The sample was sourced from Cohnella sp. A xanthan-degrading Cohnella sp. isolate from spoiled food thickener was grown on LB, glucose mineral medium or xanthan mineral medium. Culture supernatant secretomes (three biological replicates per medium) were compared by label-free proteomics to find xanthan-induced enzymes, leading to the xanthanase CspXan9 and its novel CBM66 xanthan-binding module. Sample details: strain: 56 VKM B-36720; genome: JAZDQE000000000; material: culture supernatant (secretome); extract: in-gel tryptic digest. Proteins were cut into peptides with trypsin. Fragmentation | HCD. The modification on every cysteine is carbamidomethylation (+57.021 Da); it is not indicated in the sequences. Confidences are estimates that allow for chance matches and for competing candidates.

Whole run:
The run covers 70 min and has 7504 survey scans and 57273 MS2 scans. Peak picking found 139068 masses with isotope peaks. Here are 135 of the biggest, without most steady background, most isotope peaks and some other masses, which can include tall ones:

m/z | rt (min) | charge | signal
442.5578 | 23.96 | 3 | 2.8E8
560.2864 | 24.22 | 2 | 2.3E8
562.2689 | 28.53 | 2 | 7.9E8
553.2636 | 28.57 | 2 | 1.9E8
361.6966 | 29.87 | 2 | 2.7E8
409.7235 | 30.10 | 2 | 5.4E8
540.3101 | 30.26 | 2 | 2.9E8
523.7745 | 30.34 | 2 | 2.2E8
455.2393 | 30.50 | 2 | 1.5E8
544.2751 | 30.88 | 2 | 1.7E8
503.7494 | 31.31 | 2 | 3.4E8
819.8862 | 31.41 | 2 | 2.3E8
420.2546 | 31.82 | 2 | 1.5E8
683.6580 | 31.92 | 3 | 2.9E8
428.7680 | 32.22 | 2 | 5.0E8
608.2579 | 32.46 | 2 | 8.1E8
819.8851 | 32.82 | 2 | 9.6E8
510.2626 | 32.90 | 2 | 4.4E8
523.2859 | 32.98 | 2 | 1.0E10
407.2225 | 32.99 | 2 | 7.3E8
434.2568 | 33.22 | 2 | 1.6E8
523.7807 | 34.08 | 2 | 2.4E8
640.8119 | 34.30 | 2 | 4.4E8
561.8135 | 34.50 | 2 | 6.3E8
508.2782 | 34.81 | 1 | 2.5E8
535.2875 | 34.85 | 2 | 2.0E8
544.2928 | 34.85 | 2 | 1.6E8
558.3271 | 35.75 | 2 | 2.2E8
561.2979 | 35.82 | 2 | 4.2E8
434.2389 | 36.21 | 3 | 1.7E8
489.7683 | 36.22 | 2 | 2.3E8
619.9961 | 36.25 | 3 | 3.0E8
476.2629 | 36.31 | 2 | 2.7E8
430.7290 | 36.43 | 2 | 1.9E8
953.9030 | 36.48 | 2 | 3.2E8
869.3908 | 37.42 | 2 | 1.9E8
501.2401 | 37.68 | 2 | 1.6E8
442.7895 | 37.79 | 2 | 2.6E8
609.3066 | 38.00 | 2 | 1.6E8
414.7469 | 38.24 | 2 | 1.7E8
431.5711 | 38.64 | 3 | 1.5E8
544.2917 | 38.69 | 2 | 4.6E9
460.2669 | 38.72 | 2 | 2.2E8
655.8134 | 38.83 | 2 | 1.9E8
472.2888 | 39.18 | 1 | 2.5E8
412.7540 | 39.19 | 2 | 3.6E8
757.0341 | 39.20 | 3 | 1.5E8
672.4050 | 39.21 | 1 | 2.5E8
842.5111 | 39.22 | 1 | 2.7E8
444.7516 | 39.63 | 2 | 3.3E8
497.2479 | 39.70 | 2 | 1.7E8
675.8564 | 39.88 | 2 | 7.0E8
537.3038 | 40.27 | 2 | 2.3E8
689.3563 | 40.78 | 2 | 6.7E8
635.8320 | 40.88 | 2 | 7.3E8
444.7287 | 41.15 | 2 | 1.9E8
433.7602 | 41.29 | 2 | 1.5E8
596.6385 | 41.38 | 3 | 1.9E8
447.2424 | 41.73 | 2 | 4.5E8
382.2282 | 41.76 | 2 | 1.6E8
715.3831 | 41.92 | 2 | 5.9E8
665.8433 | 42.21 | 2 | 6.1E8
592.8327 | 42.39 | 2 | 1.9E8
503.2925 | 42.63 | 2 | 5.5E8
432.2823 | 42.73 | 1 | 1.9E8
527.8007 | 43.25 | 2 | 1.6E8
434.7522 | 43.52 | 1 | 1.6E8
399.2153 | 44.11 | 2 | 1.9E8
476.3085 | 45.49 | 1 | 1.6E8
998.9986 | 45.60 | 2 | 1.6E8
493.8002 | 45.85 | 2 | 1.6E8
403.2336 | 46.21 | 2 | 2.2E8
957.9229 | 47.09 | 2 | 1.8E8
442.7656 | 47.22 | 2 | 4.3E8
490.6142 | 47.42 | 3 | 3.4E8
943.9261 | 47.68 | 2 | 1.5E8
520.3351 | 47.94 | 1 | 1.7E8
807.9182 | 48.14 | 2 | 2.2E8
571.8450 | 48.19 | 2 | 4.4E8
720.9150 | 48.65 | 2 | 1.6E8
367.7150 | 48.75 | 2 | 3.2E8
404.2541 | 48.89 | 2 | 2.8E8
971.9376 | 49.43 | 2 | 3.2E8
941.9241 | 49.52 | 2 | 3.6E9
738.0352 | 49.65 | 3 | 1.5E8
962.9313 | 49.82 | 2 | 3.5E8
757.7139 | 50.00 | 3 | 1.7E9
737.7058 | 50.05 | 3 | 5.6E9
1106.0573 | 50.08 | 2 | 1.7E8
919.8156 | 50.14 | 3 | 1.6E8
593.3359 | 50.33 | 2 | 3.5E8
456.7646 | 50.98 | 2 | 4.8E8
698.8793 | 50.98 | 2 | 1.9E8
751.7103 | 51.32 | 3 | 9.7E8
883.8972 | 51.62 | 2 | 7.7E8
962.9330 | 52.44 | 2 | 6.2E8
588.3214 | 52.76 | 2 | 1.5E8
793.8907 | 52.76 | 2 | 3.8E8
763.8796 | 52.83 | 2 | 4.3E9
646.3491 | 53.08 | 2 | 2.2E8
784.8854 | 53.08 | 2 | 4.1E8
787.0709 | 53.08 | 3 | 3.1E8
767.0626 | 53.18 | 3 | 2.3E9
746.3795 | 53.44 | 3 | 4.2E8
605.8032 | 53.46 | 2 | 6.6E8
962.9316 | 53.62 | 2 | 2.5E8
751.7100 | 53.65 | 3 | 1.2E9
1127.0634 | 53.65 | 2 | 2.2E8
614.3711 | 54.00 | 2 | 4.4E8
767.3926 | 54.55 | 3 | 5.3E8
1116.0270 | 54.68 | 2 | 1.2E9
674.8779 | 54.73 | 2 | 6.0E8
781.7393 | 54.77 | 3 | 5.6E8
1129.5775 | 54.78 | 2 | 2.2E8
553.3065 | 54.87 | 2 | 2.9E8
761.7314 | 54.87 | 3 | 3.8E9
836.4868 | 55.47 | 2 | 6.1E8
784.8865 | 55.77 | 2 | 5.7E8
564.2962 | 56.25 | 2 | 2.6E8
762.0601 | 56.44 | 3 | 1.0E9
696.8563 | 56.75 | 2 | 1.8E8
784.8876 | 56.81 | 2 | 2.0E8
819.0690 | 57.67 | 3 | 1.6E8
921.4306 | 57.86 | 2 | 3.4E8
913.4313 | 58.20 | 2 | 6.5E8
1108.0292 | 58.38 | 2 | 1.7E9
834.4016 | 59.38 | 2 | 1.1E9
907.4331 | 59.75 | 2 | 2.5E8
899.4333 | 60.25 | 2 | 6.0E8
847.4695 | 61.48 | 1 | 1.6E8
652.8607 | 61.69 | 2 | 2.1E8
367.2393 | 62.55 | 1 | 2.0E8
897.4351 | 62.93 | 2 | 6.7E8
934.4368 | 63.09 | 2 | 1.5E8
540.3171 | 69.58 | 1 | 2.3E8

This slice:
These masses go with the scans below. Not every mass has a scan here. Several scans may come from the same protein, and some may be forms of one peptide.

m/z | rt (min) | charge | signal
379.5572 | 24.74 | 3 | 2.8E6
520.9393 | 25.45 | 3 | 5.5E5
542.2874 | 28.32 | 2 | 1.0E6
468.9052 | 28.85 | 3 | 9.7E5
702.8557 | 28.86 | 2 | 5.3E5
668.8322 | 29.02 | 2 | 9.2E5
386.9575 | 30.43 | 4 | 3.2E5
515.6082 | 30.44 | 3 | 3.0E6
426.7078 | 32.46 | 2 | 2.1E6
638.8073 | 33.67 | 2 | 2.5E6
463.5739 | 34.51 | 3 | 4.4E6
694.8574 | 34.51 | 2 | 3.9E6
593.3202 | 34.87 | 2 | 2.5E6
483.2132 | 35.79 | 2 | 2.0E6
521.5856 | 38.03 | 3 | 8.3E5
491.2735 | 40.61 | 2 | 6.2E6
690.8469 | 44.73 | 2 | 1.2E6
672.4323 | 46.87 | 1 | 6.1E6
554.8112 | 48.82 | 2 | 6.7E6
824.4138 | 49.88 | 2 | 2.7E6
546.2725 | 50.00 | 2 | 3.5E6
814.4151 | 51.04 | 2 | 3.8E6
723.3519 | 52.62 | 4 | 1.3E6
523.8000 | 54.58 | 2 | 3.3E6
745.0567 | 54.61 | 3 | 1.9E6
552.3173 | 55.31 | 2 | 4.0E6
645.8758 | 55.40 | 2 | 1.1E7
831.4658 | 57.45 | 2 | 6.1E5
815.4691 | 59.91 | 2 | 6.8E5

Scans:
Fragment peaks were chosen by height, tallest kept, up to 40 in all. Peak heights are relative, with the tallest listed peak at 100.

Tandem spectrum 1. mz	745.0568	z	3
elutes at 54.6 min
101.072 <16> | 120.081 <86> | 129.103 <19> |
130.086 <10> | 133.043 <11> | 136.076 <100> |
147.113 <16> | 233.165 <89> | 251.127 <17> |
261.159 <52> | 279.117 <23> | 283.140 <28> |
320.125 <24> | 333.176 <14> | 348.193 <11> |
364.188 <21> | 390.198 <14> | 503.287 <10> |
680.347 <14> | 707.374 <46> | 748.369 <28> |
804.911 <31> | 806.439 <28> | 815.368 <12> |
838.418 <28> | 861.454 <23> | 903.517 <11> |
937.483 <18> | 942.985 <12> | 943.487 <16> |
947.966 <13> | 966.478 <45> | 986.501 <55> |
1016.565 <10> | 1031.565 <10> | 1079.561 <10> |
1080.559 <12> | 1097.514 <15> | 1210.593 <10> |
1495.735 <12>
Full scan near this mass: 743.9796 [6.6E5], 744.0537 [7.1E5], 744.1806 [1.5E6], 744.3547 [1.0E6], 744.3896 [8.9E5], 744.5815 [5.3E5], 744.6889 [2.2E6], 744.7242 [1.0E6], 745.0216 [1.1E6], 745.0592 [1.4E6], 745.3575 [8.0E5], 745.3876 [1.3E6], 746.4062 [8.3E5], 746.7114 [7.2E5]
Peak labels: 147.113 = y1 +K, 333.176 = y3 +GE, 1495.735 = y13, 748.369 = y13++, 804.911 = y14++ +I, 861.454 = y15++ +L, 942.985 = y16++ +Y, 986.501 = y17++ +S, 261.159 = b2 +FL, 348.193 = b3 +S, 129.103 = y1-H2O, 130.086 = y1-NH3, 806.439 = b7-H2O, 233.165 = a2, 364.188 = int(LSY), 101.072 = imm(Q), 120.081 = imm(F), 136.076 = imm(Y), 943.487 = y16++ iso1
Candidate: FLSYLISEEGQKDLYLGEK selected as M+1, probability 0.90

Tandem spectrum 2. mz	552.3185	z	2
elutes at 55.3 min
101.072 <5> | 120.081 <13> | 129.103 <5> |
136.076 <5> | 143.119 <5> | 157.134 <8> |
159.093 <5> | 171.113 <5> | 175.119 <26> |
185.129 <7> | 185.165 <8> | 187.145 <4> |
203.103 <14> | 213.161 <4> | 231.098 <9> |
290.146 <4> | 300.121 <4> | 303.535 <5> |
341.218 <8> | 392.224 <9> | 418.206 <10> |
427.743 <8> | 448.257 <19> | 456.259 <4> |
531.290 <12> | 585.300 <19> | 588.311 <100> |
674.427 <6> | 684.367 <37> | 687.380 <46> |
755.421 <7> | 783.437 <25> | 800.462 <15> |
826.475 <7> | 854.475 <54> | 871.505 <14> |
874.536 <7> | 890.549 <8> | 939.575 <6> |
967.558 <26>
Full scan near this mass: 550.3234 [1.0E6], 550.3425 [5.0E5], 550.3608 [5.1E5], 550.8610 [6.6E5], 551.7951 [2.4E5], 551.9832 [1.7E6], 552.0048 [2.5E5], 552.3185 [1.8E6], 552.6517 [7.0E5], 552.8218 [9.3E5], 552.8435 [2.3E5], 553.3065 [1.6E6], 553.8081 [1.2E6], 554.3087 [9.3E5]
Peak labels: no assignments
Candidate: unknown
Seems to contain ions of: ARIDEVVALVGLQDR, charge 3, m/z 551.98; its peaks: 175.119 = y1, 290.146 = y2, 418.206 = y3, 456.259 = b4, 531.290 = y4, 585.300 = b5, 588.311 = y5, 684.367 = b6, 687.380 = y6, 783.437 = b7, 800.462 = y7, 854.475 = b8, 871.505 = y8, 967.558 = b9

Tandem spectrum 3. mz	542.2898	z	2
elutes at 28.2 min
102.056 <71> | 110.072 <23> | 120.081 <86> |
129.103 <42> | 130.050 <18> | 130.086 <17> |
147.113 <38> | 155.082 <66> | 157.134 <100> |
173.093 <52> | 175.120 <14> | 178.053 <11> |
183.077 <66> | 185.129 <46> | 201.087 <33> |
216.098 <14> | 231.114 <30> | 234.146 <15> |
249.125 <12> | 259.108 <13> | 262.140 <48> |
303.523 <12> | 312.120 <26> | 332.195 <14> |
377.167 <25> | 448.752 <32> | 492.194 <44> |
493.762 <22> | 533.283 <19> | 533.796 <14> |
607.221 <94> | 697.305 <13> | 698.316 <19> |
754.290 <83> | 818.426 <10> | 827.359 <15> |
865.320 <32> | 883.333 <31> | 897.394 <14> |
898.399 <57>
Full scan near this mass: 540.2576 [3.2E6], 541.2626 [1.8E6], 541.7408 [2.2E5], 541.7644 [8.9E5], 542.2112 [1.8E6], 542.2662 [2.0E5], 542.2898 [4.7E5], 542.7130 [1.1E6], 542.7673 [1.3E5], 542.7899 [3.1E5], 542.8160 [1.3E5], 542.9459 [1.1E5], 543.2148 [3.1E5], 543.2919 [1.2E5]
Peak labels: 147.113 = y1 +K, 234.146 = y2 +S, 818.426 = y8, 493.762 = y10++ +PA, 129.103 = y1-H2O, 130.086 = y1-NH3, 102.056 = imm(E)
Candidate: PPATSPEGISK, probability 0.90

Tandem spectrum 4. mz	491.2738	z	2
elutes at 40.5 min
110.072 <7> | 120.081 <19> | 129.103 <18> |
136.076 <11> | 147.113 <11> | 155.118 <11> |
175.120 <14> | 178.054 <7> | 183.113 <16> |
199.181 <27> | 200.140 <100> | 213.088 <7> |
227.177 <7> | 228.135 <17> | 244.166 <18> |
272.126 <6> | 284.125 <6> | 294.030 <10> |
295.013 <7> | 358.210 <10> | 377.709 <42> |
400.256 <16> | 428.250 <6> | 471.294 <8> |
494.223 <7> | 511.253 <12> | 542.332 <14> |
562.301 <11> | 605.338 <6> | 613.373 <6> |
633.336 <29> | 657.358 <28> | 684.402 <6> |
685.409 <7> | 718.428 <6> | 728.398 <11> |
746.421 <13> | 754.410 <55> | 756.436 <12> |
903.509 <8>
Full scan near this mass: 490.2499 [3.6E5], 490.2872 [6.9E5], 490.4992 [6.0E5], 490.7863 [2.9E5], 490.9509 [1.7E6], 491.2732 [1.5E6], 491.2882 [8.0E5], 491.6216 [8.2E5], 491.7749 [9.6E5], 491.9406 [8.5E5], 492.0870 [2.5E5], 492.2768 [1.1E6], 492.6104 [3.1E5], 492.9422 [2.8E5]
Peak labels: 147.113 = y1 +K, 244.166 = y2 +P, 358.210 = y3 +N, 471.294 = y4 +L, 542.332 = y5 +A, 657.358 = y6 +D, 754.410 = y7 +P, 377.709 = y7++, 228.135 = b2 +NL, 511.253 = b5 +PDA, 129.103 = y1-H2O, 494.223 = b5-NH3, 200.140 = a2, 213.088 = int(PD), 284.125 = int(PDA)
Candidate: NLPDALNPK, probability 0.99

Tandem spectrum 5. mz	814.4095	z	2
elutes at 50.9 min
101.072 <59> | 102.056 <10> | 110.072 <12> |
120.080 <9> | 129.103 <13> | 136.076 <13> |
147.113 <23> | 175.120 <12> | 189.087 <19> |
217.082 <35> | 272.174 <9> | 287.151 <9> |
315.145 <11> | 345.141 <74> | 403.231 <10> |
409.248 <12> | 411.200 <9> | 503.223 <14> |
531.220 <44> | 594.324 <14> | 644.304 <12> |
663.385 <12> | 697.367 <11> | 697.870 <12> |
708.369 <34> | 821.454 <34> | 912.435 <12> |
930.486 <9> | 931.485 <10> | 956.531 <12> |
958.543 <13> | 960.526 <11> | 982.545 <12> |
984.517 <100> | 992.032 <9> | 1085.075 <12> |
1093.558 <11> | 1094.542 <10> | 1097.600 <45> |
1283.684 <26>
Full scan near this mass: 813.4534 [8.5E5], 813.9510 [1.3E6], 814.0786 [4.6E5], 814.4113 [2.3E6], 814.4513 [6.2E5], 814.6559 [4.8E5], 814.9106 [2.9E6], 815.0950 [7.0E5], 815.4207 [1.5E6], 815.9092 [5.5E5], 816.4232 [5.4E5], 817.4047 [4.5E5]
Peak labels: 147.113 = y1 +K, 409.248 = y3 +YV, 594.324 = y5 +GQ, 708.369 = y6 +N, 821.454 = y7 +L, 984.517 = y8 +Y, 1097.600 = y9 +I, 1283.684 = y10 +W, 217.082 = b2 +SE, 345.141 = b3 +Q, 531.220 = b4 +W, 644.304 = b5 +I, 129.103 = y1-H2O, 189.087 = a2, 503.223 = a4, 287.151 = int(QW-CO), 315.145 = int(QW), 101.072 = imm(Q), 102.056 = imm(E), 136.076 = imm(Y)
Candidate: SEQWIYLNGQYVK, probability 0.99

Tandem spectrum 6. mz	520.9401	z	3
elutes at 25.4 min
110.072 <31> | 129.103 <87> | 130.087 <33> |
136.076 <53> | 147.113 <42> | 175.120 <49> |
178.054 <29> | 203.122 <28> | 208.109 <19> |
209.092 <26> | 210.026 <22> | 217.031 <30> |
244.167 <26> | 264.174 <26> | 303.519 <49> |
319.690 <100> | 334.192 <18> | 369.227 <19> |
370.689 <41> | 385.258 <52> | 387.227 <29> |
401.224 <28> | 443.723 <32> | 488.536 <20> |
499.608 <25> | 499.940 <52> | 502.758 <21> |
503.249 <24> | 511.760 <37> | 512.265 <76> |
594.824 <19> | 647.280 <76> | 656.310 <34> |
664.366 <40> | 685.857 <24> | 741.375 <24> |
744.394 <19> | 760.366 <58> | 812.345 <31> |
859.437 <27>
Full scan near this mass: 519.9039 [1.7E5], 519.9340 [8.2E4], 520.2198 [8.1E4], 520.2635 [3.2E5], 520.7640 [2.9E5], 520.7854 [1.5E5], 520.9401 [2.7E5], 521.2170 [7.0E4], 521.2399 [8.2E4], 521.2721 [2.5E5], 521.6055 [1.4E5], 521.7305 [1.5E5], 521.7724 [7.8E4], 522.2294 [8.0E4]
Peak labels: 147.113 = y1 +K, 244.167 = y2 +P, 647.280 = y5 +CEN, 760.366 = y6 +I, 859.437 = y7 +V, 401.224 = b7++, 129.103 = y1-H2O, 130.087 = y1-NH3, 499.608 = precursor-CH4SO+++
Candidate: RKGNVM(ox)VICENPK, probability 0.90

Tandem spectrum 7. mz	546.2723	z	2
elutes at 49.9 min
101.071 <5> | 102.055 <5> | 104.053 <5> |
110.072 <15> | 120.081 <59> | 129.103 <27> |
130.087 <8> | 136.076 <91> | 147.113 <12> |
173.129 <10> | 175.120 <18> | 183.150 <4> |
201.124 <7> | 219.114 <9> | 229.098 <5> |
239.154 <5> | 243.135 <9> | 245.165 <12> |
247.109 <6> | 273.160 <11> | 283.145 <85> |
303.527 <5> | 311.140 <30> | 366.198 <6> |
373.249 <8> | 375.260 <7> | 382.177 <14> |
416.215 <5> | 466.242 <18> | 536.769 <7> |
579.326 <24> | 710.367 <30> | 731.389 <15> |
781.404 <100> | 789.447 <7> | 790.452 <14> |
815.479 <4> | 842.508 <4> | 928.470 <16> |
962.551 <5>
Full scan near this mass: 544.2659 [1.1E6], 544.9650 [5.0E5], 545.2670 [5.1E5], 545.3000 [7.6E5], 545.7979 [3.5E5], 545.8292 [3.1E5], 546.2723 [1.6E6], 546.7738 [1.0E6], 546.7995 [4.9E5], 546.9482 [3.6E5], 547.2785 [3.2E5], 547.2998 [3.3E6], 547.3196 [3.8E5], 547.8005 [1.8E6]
Peak labels: 175.120 = y1 +R, 466.242 = y3 +YQ, 579.326 = y4 +I, 710.367 = y5 +M, 781.404 = y6 +A, 928.470 = y7 +F, 311.140 = b2 +YF, 382.177 = b3 +A, 283.145 = a2, 219.114 = int(FA), 101.071 = imm(Q), 104.053 = imm(M), 120.081 = imm(F), 136.076 = imm(Y)
Candidate: YFAMIYQR, probability 0.90 or YFAMLYQR, probability 0.05
I/L variants: identical fragment masses.

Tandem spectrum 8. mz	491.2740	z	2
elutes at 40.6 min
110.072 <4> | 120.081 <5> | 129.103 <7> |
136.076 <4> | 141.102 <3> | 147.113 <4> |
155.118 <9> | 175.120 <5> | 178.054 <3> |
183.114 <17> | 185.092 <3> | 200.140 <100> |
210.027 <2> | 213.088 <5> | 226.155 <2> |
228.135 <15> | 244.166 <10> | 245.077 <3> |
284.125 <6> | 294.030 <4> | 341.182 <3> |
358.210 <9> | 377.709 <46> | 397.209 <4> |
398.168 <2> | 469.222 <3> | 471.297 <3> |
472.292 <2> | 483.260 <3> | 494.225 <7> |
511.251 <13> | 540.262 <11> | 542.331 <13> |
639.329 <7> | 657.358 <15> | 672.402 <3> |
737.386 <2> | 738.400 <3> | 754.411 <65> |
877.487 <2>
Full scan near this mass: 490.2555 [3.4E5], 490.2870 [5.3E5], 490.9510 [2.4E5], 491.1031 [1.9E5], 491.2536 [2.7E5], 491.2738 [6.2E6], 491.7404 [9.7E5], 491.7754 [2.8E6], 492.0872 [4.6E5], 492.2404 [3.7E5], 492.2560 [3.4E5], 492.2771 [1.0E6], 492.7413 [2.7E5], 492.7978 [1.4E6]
The same precursor as scan 4 and at about the same time. Recurring here: scan 4's y1, y2, y3, y4, y5, y6, y7 and y7++.
Peak labels: 147.113 = y1 +K, 244.166 = y2 +P, 358.210 = y3 +N, 471.297 = y4 +L, 542.331 = y5 +A, 657.358 = y6 +D, 754.411 = y7 +P, 377.709 = y7++, 228.135 = b2 +NL, 511.251 = b5 +PDA, 129.103 = y1-H2O, 226.155 = y2-H2O, 341.182 = y3-NH3, 737.386 = y7-NH3, 494.225 = b5-NH3, 200.140 = a2, 483.260 = a5, 185.092 = int(PD-CO), 213.088 = int(PD), 284.125 = int(PDA), 397.209 = int(LPDA)
Candidate: NLPDALNPK, probability 0.99

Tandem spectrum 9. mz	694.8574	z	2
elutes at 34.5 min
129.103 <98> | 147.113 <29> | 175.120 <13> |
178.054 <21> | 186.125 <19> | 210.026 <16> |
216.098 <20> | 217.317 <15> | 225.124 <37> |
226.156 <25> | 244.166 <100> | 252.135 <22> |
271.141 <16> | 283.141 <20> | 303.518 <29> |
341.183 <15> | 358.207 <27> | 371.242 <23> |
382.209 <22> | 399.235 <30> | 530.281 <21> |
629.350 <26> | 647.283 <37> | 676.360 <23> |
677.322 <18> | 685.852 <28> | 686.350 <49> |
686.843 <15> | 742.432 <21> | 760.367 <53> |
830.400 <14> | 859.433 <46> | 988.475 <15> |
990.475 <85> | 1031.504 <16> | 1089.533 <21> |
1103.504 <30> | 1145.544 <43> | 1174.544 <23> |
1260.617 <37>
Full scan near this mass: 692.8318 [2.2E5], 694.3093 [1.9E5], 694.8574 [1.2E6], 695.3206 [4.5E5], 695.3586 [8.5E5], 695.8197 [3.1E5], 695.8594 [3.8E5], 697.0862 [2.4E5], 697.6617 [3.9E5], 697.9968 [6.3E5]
Compared with scan 6, this peptide measures about 172.10 Da lighter. Recurring here: scan 6's y1, y2, y5, y6 and y7.
Peak labels: 147.113 = y1 +K, 244.166 = y2 +P, 358.207 = y3 +N, 647.283 = y5 +CE, 760.367 = y6 +I, 859.433 = y7 +V, 990.475 = y8 +M, 1089.533 = y9 +V, 1260.617 = y11 +GN, 186.125 = b2 +KG, 399.235 = b4 +NV, 530.281 = b5 +M, 629.350 = b6 +V, 742.432 = b7 +I, 1031.504 = b9 +CE, 1145.544 = b10 +N, 129.103 = y1-H2O, 226.156 = y2-H2O, 341.183 = y3-NH3, 283.141 = b3-NH3, 382.209 = b4-NH3, 371.242 = a4, 685.852 = precursor-H2O++, 686.350 = precursor-NH3++, 271.141 = int(GNV)
Candidate: KGNVMVICENPK, probability 0.99

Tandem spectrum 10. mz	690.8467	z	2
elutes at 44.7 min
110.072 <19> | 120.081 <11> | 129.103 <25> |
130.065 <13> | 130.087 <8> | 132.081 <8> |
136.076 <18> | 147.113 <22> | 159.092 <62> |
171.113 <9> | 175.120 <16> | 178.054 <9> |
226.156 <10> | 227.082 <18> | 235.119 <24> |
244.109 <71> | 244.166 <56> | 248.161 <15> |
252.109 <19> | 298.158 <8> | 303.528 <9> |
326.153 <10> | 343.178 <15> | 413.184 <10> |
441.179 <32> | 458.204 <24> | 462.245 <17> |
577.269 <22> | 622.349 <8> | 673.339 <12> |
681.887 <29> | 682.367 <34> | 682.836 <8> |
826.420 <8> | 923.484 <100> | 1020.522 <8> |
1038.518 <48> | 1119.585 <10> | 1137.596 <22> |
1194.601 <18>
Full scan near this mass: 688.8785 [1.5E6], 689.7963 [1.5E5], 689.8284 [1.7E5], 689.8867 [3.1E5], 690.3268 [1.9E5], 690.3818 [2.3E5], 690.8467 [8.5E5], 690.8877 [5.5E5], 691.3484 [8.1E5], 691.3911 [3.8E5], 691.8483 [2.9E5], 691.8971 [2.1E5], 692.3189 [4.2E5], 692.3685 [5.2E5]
Peak labels: 147.113 = y1 +K, 248.161 = y2 +T, 923.484 = y8, 462.245 = y8++, 1038.518 = y9 +D, 1194.601 = y11 +GV, 244.109 = b2 +WG, 343.178 = b3 +V, 458.204 = b4 +D, 129.103 = y1-H2O, 130.087 = y1-NH3, 136.076 = imm(Y), 159.092 = imm(W)
Candidate: WGVDPTSQYVTK, probability 0.99

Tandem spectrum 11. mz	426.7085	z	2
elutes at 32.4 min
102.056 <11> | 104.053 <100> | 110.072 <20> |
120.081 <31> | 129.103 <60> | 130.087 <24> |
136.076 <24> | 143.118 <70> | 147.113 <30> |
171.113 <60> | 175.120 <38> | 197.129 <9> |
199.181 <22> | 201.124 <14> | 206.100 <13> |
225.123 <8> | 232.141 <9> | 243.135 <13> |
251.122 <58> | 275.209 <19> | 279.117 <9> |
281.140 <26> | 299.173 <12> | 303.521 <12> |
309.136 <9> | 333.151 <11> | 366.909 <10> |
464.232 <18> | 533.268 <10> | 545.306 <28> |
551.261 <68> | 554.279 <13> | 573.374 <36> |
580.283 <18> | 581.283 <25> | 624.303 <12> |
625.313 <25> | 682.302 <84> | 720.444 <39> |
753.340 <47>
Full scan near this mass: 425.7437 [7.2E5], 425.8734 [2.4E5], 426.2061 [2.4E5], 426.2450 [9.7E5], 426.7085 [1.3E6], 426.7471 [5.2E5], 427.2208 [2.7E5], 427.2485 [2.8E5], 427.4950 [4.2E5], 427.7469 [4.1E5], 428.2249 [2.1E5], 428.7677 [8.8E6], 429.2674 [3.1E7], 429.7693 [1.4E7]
Peak labels: 175.120 = y1 +R, 232.141 = y2 +G, 464.232 = y4 +MT, 551.261 = y5 +S, 682.302 = y6 +M, 753.340 = y7 +A, 171.113 = b2 +VA, 143.118 = a2, 104.053 = imm(M)
Candidate: VAMSMTGR, probability 0.99

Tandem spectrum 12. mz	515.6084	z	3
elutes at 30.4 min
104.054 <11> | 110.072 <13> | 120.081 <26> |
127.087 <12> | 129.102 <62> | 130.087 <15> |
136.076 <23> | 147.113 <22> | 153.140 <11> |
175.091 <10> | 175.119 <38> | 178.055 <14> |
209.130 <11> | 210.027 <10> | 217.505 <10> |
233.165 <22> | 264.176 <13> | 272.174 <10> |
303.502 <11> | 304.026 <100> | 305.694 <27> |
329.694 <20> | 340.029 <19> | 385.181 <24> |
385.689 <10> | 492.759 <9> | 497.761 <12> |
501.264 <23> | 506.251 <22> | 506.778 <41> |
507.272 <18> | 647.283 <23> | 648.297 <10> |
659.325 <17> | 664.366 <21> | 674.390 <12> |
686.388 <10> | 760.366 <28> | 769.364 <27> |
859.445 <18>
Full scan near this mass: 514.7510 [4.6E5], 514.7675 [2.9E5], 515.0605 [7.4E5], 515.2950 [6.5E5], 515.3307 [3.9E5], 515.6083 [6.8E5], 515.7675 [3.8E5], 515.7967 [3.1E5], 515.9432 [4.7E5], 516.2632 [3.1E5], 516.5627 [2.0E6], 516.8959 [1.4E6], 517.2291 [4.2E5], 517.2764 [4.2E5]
Against scan 6, this peptide measures about 16.00 Da lighter. Recurring here: scan 6's y1, y5, y6 and y7.
Peak labels: 147.113 = y1 +K, 647.283 = y5, 760.366 = y6 +I, 859.445 = y7 +V, 686.388 = b6, 129.102 = y1-H2O, 130.087 = y1-NH3, 104.054 = imm(M)
Candidate: RKGNVMVICENPK, probability 0.90

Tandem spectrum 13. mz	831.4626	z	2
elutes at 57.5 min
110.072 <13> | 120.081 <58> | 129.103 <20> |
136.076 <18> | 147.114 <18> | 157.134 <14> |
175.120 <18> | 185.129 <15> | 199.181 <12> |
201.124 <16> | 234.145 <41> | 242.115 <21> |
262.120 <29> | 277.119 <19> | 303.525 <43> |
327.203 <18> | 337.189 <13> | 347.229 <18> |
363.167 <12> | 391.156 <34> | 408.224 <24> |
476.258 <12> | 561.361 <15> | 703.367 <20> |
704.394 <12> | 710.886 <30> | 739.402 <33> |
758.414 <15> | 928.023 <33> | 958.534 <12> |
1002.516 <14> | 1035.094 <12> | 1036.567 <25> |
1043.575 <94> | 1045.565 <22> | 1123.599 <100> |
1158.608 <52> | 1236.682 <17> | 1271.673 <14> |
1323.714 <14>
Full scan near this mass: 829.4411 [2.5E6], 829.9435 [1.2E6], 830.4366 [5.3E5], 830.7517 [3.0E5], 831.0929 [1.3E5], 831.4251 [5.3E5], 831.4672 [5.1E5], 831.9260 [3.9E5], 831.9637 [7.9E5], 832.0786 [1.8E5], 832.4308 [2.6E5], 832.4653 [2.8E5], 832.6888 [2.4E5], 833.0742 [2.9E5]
Peak labels: 147.114 = y1 +K, 234.145 = y2 +S, 347.229 = y3 +I, 561.361 = y5 +TL, 1036.567 = y9, 1123.599 = y10 +S, 1236.682 = y11 +I, 1323.714 = y12 +S, 710.886 = y13++ +P, 739.402 = y14++ +G, 185.129 = b2 +LA, 129.103 = y1-H2O, 408.224 = b5-H2O, 157.134 = a2, 242.115 = int(GPS)
Candidate: LAGPSISGW(diox)TVTLISK, probability 0.85

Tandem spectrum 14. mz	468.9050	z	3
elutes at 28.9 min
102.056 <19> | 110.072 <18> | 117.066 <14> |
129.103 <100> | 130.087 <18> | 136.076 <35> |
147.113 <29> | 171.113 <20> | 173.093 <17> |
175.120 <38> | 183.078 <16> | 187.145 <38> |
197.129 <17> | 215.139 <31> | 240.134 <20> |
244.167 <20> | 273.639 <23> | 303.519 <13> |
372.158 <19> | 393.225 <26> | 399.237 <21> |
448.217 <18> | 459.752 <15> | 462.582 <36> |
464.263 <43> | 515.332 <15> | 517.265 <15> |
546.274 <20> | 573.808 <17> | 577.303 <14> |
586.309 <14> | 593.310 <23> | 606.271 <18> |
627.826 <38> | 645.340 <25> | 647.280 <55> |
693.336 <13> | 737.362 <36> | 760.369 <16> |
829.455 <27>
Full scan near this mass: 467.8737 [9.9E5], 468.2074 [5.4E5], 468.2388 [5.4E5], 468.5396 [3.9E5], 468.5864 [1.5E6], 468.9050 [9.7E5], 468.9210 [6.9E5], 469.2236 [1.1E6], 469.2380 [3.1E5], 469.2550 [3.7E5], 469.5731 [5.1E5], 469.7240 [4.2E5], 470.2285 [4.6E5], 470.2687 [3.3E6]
Relative to scan 9, this peptide measures about 15.99 Da heavier. Shared peaks include that scan's b4, y1, y2, y5 and y6. Moved by the same mass: that scan's b5 to 546.274, b6 to 645.340.
Peak labels: 147.113 = y1 +K, 244.167 = y2 +P, 647.280 = y5 +CEN, 760.369 = y6 +I, 399.237 = b4, 546.274 = b5 +M(ox), 273.639 = b5++, 645.340 = b6 +V, 129.103 = y1-H2O, 130.087 = y1-NH3, 102.056 = imm(E)
Candidate: KGNVM(ox)VICENPK, probability 0.99

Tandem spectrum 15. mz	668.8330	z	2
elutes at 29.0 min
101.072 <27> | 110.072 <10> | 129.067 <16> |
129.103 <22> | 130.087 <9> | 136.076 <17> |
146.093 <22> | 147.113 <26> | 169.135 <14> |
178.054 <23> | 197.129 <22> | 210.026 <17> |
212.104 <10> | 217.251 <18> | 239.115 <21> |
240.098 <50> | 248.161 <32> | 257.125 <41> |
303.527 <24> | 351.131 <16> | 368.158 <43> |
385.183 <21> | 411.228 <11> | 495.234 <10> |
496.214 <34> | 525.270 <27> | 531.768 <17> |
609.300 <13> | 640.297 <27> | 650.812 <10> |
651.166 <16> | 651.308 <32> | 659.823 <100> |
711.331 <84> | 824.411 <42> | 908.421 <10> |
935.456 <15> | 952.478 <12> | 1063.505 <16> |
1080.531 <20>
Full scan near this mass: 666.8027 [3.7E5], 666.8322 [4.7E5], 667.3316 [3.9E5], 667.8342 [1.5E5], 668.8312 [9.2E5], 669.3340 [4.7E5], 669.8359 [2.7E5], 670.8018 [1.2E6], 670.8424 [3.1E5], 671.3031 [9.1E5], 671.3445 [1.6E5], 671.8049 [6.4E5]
Peak labels: 147.113 = y1 +K, 248.161 = y2 +T, 411.228 = y3 +Y, 525.270 = y4 +N, 640.297 = y5 +D, 711.331 = y6 +A, 824.411 = y7 +I, 952.478 = y8 +Q, 1080.531 = y9 +Q, 257.125 = b2 +QQ, 385.183 = b3 +Q, 129.103 = y1-H2O, 130.087 = y1-NH3, 935.456 = y8-NH3, 1063.505 = y9-NH3, 531.768 = y9-H2O++, 239.115 = b2-H2O, 240.098 = b2-NH3, 368.158 = b3-NH3, 495.234 = b4-H2O, 496.214 = b4-NH3, 609.300 = b5-NH3, 908.421 = b8-H2O, 101.072 = a1, 659.823 = precursor-H2O++, 136.076 = imm(Y)
Candidate: QQQQIADNYTK, probability 0.99

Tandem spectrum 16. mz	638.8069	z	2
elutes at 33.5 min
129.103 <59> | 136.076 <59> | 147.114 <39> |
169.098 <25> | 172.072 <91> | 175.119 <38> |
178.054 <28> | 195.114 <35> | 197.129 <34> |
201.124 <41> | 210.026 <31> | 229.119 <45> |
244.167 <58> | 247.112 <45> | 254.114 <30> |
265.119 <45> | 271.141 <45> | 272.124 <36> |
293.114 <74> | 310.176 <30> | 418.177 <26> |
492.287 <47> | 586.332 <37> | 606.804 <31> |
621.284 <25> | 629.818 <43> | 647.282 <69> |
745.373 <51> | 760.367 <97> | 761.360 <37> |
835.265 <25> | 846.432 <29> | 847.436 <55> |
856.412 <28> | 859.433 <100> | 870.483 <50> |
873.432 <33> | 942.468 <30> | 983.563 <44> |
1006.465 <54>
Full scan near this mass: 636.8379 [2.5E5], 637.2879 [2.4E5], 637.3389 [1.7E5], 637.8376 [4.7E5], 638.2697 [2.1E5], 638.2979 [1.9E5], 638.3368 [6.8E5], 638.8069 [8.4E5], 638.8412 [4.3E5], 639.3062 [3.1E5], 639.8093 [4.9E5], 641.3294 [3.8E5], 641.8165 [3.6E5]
Against scan 14, this peptide measures about 128.09 Da lighter. Recurring here: scan 14's y1, y2, y5 and y6. Shifted by that mass: scan 14's b4 to 271.141 (b3 here), b5 to 418.177 (b4 here).
Peak labels: 147.114 = y1 +K, 244.167 = y2 +P, 647.282 = y5 +CEN, 760.367 = y6 +I, 859.433 = y7 +V, 1006.465 = y8 +M(ox), 172.072 = b2 +GN, 271.141 = b3 +V, 418.177 = b4 +M(ox), 129.103 = y1-H2O, 942.468 = y8-CH4SO, 254.114 = b3-NH3, 606.804 = precursor-CH4SO++
Candidate: GNVM(ox)VICENPK, probability 0.99

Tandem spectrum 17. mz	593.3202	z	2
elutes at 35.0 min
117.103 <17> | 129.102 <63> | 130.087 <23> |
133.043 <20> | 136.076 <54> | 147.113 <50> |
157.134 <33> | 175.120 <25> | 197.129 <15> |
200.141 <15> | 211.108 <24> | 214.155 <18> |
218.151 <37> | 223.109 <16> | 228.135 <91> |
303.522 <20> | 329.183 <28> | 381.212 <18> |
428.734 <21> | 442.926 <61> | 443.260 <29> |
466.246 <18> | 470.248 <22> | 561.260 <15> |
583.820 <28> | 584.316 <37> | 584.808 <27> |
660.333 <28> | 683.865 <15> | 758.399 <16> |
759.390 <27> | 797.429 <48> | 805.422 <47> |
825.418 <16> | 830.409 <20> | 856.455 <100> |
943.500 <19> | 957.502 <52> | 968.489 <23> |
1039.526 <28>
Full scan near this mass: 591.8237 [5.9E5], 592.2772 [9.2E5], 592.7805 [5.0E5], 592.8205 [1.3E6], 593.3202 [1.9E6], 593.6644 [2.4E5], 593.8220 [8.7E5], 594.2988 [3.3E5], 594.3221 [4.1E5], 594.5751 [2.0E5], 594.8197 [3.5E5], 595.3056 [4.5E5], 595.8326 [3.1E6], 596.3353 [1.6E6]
Peak labels: 147.113 = y1 +K, 218.151 = y2 +A, 381.212 = y3 +Y, 466.246 = b4, 805.422 = b7 +LPE, 968.489 = b8 +Y, 1039.526 = b9 +A, 129.102 = y1-H2O, 130.087 = y1-NH3, 200.141 = y2-H2O, 584.316 = precursor-H2O++, 584.808 = precursor-NH3++, 136.076 = imm(Y)
Candidate: RPPDLPEYAK, probability 0.90

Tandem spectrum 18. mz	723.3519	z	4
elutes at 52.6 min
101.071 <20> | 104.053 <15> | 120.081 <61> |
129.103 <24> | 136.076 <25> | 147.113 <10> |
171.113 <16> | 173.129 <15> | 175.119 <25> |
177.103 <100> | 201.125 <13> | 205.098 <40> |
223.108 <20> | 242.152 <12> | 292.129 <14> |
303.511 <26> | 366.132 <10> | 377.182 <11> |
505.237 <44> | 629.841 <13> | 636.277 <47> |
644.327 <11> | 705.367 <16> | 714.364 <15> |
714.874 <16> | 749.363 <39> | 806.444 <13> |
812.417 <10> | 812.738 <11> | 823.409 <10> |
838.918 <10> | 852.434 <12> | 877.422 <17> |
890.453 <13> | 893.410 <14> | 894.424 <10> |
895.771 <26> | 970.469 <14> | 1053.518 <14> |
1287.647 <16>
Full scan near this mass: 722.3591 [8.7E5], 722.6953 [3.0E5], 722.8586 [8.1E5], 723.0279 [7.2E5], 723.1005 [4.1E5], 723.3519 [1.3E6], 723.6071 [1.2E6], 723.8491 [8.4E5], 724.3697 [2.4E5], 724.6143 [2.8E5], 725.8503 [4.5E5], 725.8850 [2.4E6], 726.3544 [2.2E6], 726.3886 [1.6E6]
Peak labels: 175.119 = y1 +R, 377.182 = y3 +SD, 505.237 = y4 +Q, 636.277 = y5 +M, 749.363 = y6 +L, 877.422 = y7 +Q, 1287.647 = y11, 644.327 = y11++, 1053.518 = y18++, 812.417 = y21+++ +DTI, 895.771 = y23+++ +SY, 205.098 = b2 +GF, 292.129 = b3 +S, 177.103 = a2, 242.152 = int(LQ), 366.132 = int(SYD), 101.071 = imm(Q), 104.053 = imm(M), 120.081 = imm(F), 136.076 = imm(Y)
Candidate: GFSYDTIDGKDQFKPEALQLMQSDR selected as M+1, probability 0.90

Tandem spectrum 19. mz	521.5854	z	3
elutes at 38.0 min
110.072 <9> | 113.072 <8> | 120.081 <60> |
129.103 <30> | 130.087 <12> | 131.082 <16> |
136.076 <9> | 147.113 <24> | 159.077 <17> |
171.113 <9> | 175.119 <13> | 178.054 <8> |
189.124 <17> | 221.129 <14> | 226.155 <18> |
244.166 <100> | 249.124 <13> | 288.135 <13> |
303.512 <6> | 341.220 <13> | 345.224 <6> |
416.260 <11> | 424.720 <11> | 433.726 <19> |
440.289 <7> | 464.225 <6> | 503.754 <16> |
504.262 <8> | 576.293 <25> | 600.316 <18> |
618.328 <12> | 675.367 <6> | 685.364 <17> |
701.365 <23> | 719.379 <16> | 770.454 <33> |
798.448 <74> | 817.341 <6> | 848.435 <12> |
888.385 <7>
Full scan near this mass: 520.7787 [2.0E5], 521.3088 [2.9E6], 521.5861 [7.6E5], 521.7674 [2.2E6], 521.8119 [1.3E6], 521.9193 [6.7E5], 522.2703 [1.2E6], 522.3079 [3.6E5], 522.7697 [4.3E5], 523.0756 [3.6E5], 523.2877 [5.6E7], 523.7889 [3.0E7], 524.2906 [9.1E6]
Peak labels: no assignments
Candidate: unidentified

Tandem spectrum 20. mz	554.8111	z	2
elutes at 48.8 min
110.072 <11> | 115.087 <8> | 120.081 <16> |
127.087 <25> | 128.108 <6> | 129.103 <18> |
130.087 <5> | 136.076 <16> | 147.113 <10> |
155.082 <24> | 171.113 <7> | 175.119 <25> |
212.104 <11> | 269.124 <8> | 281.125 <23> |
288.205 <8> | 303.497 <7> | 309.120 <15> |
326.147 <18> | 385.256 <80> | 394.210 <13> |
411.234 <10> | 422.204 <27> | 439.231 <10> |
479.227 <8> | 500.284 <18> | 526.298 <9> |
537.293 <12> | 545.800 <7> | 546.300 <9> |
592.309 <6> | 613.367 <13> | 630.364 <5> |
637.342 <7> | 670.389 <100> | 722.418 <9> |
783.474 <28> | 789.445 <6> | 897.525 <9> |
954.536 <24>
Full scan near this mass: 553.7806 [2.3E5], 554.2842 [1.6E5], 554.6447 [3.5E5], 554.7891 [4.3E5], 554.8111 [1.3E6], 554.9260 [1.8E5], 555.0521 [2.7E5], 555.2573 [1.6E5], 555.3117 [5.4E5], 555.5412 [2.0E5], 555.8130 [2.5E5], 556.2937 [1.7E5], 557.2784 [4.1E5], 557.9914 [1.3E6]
Peak labels: 175.119 = y1 +R, 288.205 = y2 +L, 385.256 = y3 +P, 500.284 = y4 +D, 613.367 = y5 +L, 670.389 = y6 +G, 783.474 = y7 +L, 897.525 = y8 +N, 954.536 = y9 +G, 526.298 = y10++ +P, 155.082 = b2 +GP, 212.104 = b3 +G, 326.147 = b4 +N, 439.231 = b5 +L, 309.120 = b4-NH3, 422.204 = b5-NH3, 479.227 = b6-NH3, 592.309 = b7-NH3, 127.087 = a2, 411.234 = a5, 545.800 = precursor-H2O++, 546.300 = precursor-NH3++, 171.113 = int(LG), 269.124 = int(PGN)
Candidate: GPGNLGLDPLR, probability 0.99

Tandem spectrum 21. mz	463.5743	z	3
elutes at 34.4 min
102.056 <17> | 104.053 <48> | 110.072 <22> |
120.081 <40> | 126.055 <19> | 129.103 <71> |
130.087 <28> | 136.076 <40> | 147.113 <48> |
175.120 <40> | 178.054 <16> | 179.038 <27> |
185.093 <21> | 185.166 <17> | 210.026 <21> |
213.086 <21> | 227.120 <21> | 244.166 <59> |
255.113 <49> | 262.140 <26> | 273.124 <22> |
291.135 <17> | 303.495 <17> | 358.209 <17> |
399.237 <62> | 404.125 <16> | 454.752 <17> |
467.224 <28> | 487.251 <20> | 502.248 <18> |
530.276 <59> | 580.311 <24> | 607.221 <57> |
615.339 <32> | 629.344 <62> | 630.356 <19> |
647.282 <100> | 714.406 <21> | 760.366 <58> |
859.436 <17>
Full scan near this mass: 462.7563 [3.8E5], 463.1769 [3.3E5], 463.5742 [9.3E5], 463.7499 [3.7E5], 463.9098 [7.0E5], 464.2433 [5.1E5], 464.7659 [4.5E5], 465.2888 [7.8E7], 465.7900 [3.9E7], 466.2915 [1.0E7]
Same neutral mass as scan 9, in a different charge state and at about the same time. Shared peaks include that scan's b5, b6, y1, y2, y3, y5, y6 and y7.
Peak labels: 147.113 = y1 +K, 244.166 = y2 +P, 358.209 = y3 +N, 487.251 = y4 +E, 647.282 = y5 +C, 760.366 = y6 +I, 859.436 = y7 +V, 399.237 = b4, 530.276 = b5 +M, 629.344 = b6 +V, 129.103 = y1-H2O, 130.087 = y1-NH3, 404.125 = int(CEN), 102.056 = imm(E), 104.053 = imm(M)
Candidate: KGNVMVICENPK, probability 0.99

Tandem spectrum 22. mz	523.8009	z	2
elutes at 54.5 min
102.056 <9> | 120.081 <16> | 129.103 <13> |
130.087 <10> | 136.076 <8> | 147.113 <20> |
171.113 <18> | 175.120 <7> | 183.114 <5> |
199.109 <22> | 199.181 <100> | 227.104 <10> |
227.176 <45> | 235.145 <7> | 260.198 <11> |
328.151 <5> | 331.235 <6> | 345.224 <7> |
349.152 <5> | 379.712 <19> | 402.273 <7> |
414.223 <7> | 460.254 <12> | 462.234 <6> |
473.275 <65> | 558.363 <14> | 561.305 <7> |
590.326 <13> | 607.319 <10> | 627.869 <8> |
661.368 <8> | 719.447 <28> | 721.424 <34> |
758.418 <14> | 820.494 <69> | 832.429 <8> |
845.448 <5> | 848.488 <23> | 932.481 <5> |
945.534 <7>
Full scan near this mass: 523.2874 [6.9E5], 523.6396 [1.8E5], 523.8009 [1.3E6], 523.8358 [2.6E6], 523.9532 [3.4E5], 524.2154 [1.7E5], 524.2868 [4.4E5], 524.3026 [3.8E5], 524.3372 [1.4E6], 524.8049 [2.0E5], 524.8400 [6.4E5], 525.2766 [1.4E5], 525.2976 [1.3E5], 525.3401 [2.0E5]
Peak labels: 147.113 = y1 +K, 260.198 = y2 +L, 331.235 = y3 +A, 402.273 = y4 +A, 719.447 = y7 +GFL, 848.488 = y8 +E, 473.275 = y9++ +P, 199.109 = b2 +TP, 328.151 = b3 +E, 129.103 = y1-H2O, 130.087 = y1-NH3, 171.113 = a2, 102.056 = imm(E), 120.081 = imm(F)
Candidate: TPEGFLAALK, probability 0.99

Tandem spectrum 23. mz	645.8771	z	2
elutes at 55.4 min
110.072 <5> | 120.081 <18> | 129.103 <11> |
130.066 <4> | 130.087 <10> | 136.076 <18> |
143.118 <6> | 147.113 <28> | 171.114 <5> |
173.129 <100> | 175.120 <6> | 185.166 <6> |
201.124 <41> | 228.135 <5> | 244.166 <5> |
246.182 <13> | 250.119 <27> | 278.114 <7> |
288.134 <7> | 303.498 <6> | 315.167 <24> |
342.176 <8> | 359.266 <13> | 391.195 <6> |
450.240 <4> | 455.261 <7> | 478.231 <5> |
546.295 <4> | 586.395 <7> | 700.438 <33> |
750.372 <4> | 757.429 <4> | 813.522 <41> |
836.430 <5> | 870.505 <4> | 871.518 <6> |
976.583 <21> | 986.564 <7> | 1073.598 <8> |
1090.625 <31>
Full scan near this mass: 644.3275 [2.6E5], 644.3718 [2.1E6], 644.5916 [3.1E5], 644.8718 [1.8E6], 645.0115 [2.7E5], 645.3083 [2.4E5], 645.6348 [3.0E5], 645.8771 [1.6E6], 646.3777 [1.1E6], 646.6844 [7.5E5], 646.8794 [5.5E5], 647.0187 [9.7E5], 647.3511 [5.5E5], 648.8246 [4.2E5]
Peak labels: 147.113 = y1 +K, 246.182 = y2 +V, 359.266 = y3 +L, 586.395 = y5 +NI, 700.438 = y6 +N, 813.522 = y7 +L, 976.583 = y8 +Y, 1090.625 = y9 +N, 201.124 = b2 +SL, 315.167 = b3 +N, 478.231 = b4 +Y, 129.103 = y1-H2O, 130.087 = y1-NH3, 1073.598 = y9-NH3, 173.129 = a2, 228.135 = int(LN), 250.119 = int(NY-CO), 278.114 = int(NY), 342.176 = int(LNN), 455.261 = int(LNNI), 136.076 = imm(Y)
Candidate: SLNYLNNILVK, probability 0.99

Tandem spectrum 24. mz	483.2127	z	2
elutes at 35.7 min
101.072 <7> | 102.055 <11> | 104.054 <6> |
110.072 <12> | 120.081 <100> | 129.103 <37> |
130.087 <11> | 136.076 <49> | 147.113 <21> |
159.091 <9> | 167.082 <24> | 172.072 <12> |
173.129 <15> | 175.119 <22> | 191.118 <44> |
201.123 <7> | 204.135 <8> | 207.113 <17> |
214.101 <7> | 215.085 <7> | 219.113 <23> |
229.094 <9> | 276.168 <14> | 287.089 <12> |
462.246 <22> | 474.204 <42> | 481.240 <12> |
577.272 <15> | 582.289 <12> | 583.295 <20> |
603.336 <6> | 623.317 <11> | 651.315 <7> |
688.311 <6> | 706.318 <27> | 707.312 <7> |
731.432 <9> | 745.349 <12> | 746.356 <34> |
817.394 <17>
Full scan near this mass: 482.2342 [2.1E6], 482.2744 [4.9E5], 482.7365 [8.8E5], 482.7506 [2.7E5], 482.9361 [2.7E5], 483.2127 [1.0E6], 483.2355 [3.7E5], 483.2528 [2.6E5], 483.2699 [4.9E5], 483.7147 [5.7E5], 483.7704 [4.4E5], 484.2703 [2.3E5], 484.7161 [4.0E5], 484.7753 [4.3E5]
Peak labels: 175.119 = y1 +R, 276.168 = y2 +T, 462.246 = y3 +W, 577.272 = y4 +D, 706.318 = y5 +E, 688.311 = y5-H2O, 101.072 = a1, 474.204 = precursor-H2O++, 102.055 = imm(E), 104.054 = imm(M), 159.091 = imm(W)
Candidate: QMEDWTR, probability 0.99

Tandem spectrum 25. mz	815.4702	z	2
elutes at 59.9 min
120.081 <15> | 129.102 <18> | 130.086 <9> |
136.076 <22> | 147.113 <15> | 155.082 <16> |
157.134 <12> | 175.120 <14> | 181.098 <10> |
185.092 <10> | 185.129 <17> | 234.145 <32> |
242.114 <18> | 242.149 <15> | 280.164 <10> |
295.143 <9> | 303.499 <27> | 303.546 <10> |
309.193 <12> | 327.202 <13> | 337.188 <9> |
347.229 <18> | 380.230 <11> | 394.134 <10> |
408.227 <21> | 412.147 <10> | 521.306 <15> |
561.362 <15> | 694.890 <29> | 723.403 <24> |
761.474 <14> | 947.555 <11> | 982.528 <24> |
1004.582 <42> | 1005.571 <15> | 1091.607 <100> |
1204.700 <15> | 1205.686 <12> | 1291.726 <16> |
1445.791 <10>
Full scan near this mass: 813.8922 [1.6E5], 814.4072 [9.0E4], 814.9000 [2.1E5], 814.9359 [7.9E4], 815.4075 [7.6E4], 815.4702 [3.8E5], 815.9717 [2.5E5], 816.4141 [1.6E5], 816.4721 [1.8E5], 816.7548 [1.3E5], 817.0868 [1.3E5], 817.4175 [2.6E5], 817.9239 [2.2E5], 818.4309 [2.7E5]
Against scan 13, this peptide measures about 31.98 Da lighter. Recurring here: that scan's b2, y1, y2, y3 and y5. Shifted by that mass, divided by the ion's charge: that scan's y9 to 1004.582, y10 to 1091.607, y11 to 1204.700, y12 to 1291.726, y13++ to 694.890.
Peak labels: 147.113 = y1 +K, 234.145 = y2 +S, 347.229 = y3 +I, 561.362 = y5 +TL, 761.474 = y7 +TV, 947.555 = y8 +W, 1004.582 = y9 +G, 1091.607 = y10 +S, 1204.700 = y11 +I, 1291.726 = y12 +S, 694.890 = y13++ +P, 1445.791 = y14 +G, 723.403 = y14++, 185.129 = b2 +LA, 242.149 = b3 +G, 129.102 = y1-H2O, 130.086 = y1-NH3, 408.227 = b5-H2O, 521.306 = b6-H2O, 157.134 = a2, 155.082 = int(GP), 185.092 = int(PS), 242.114 = int(GPS)
Candidate: LAGPSISGWTVTLISK, probability 0.99

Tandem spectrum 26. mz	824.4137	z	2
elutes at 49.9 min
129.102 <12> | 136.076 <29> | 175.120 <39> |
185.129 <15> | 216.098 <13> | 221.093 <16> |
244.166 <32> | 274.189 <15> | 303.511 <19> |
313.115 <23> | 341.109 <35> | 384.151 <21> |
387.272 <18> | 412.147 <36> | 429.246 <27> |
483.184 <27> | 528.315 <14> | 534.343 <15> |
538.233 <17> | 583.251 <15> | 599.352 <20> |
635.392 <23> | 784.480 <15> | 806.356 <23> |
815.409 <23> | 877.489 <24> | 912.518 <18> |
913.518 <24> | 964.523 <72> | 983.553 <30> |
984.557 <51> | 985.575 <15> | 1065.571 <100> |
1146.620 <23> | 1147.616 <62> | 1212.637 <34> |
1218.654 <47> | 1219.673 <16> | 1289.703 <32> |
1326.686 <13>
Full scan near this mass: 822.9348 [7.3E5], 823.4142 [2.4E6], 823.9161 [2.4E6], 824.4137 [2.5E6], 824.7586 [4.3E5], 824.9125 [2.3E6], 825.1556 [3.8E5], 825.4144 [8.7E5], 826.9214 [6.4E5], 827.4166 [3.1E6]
Peak labels: 175.120 = y1 +R, 274.189 = y2 +V, 387.272 = y3 +L, 534.343 = y4 +F, 635.392 = y5 +T, 877.489 = y7 +NQ, 964.523 = y8 +S, 1065.571 = y9 +T, 1212.637 = y10 +F, 1326.686 = y11 +N, 221.093 = b2 +YG, 583.251 = b5 +TNF, 815.409 = precursor-H2O++, 136.076 = imm(Y)
Candidate: YGTNFTSNQTFLVR, probability 0.99

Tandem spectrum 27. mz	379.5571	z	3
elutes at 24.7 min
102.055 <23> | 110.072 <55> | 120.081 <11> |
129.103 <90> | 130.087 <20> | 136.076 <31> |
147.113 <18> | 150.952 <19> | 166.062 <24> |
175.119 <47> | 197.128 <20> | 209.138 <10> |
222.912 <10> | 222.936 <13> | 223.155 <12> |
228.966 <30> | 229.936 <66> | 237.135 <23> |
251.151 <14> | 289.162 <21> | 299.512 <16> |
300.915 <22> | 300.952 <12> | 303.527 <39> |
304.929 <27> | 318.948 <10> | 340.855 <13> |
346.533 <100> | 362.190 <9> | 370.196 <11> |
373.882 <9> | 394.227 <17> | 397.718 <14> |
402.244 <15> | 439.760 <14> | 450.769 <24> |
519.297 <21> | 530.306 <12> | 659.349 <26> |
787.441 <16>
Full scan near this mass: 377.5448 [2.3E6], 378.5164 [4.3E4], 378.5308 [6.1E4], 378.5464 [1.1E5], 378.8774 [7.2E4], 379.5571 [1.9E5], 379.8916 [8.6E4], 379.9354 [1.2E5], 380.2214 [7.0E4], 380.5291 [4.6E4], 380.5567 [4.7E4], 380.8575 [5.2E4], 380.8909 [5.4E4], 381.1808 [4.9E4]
Peak labels: 175.119 = y1 +R, 289.162 = y2 +N, 402.244 = y3 +I, 530.306 = y4 +Q, 659.349 = y5 +E, 787.441 = y6 +K, 394.227 = y6++, 450.769 = y7++ +L, 519.297 = y8++ +H, 346.533 = y8+++, 237.135 = b2 +VH, 209.138 = a2, 373.882 = precursor-NH3+++, 102.055 = imm(E), 110.072 = imm(H)
Candidate: VHLKEQINR, probability 0.99

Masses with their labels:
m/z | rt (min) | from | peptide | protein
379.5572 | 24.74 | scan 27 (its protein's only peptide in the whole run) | VHLKEQINR | Uncharacterized protein (A0ABT6TKP9) (rests on one peptide)
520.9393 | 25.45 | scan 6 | RKGNVM(ox)VICENPK | rpmJ
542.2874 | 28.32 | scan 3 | PPATSPEGISK | Extracellular solute-binding protein (A0ABT6TDU5)
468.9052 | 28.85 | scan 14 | KGNVM(ox)VICENPK | rpmJ
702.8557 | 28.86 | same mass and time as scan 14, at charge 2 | KGNVM(ox)VICENPK | rpmJ
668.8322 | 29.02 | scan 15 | QQQQIADNYTK | Sugar ABC transporter substrate-binding protein (A0ABT6TSU7)
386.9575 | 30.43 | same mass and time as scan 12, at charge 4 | RKGNVMVICENPK | rpmJ
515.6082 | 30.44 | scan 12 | RKGNVMVICENPK | rpmJ
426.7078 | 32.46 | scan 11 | VAMSMTGR | Sugar ABC transporter substrate-binding protein (A0ABT6TSU7)
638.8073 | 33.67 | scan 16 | GNVM(ox)VICENPK | rpmJ
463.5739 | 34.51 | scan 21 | KGNVMVICENPK | rpmJ
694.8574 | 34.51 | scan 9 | KGNVMVICENPK | rpmJ
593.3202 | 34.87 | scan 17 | RPPDLPEYAK | Type 1 glutamine amidotransferase domain-containing protein (A0ABT6TI13)
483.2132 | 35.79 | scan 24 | QMEDWTR | Extracellular solute-binding protein (A0ABT6TDU5)
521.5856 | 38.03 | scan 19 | no label | -
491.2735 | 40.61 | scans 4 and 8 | NLPDALNPK | ilvE
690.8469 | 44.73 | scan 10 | WGVDPTSQYVTK | Extracellular solute-binding protein (A0ABT6TDU5)
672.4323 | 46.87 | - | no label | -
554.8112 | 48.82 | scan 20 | GPGNLGLDPLR | ilvE
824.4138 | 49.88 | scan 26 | YGTNFTSNQTFLVR | Extracellular solute-binding protein (A0ABT6TDU5)
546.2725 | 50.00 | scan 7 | YFAMIYQR | Extracellular solute-binding protein (A0ABT6TDU5)
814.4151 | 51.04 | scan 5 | SEQWIYLNGQYVK | ilvE
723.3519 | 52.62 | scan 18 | GFSYDTIDGKDQFKPEALQLMQSDR selected as M+1 | Extracellular solute-binding protein (A0ABT6TDU5)
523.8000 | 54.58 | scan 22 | TPEGFLAALK | Extracellular solute-binding protein (A0ABT6TDU5)
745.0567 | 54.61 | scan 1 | FLSYLISEEGQKDLYLGEK selected as M+1 | Extracellular solute-binding protein (A0ABT6TDU5)
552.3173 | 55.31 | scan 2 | no label | -
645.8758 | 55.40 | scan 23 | SLNYLNNILVK | ilvE
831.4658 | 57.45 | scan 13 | LAGPSISGW(diox)TVTLISK | Extracellular solute-binding protein (A0ABT6TDU5)
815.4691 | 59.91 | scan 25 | LAGPSISGWTVTLISK | Extracellular solute-binding protein (A0ABT6TDU5)

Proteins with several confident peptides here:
- Scans 1, 3, 7, 10, 13, 18, 22, 24, 25 and 26: 9 peptides of Extracellular solute-binding protein (KB449_06045, A0ABT6TDU5, Cohnella hashimotonis). These scans cover residues 97-108, 207-220, 234-243, 340-347, 382-397, 408-451, 486-492 and 506-516 of its 578 residues.
- Scans 4, 5, 8, 20 and 23: 4 peptides of Branched-chain-amino-acid aminotransferase (ilvE, A0ABT6TEY2, Cohnella hashimotonis). These scans cover residues 2-14, 97-107, 142-150 and 153-163 of its 293 residues.
- Scans 6, 9, 12, 14, 16 and 21: 3 peptides of Large ribosomal subunit protein bL36 (rpmJ, A0A3D9HUN1, Cohnella phaseoli). These scans cover residues 19-31 of its 37 residues.
- Scans 11 and 15: 2 peptides of Sugar ABC transporter substrate-binding protein (KB449_30945, A0ABT6TSU7, Cohnella hashimotonis). These scans cover residues 77-87 and 299-306 of its 457 residues.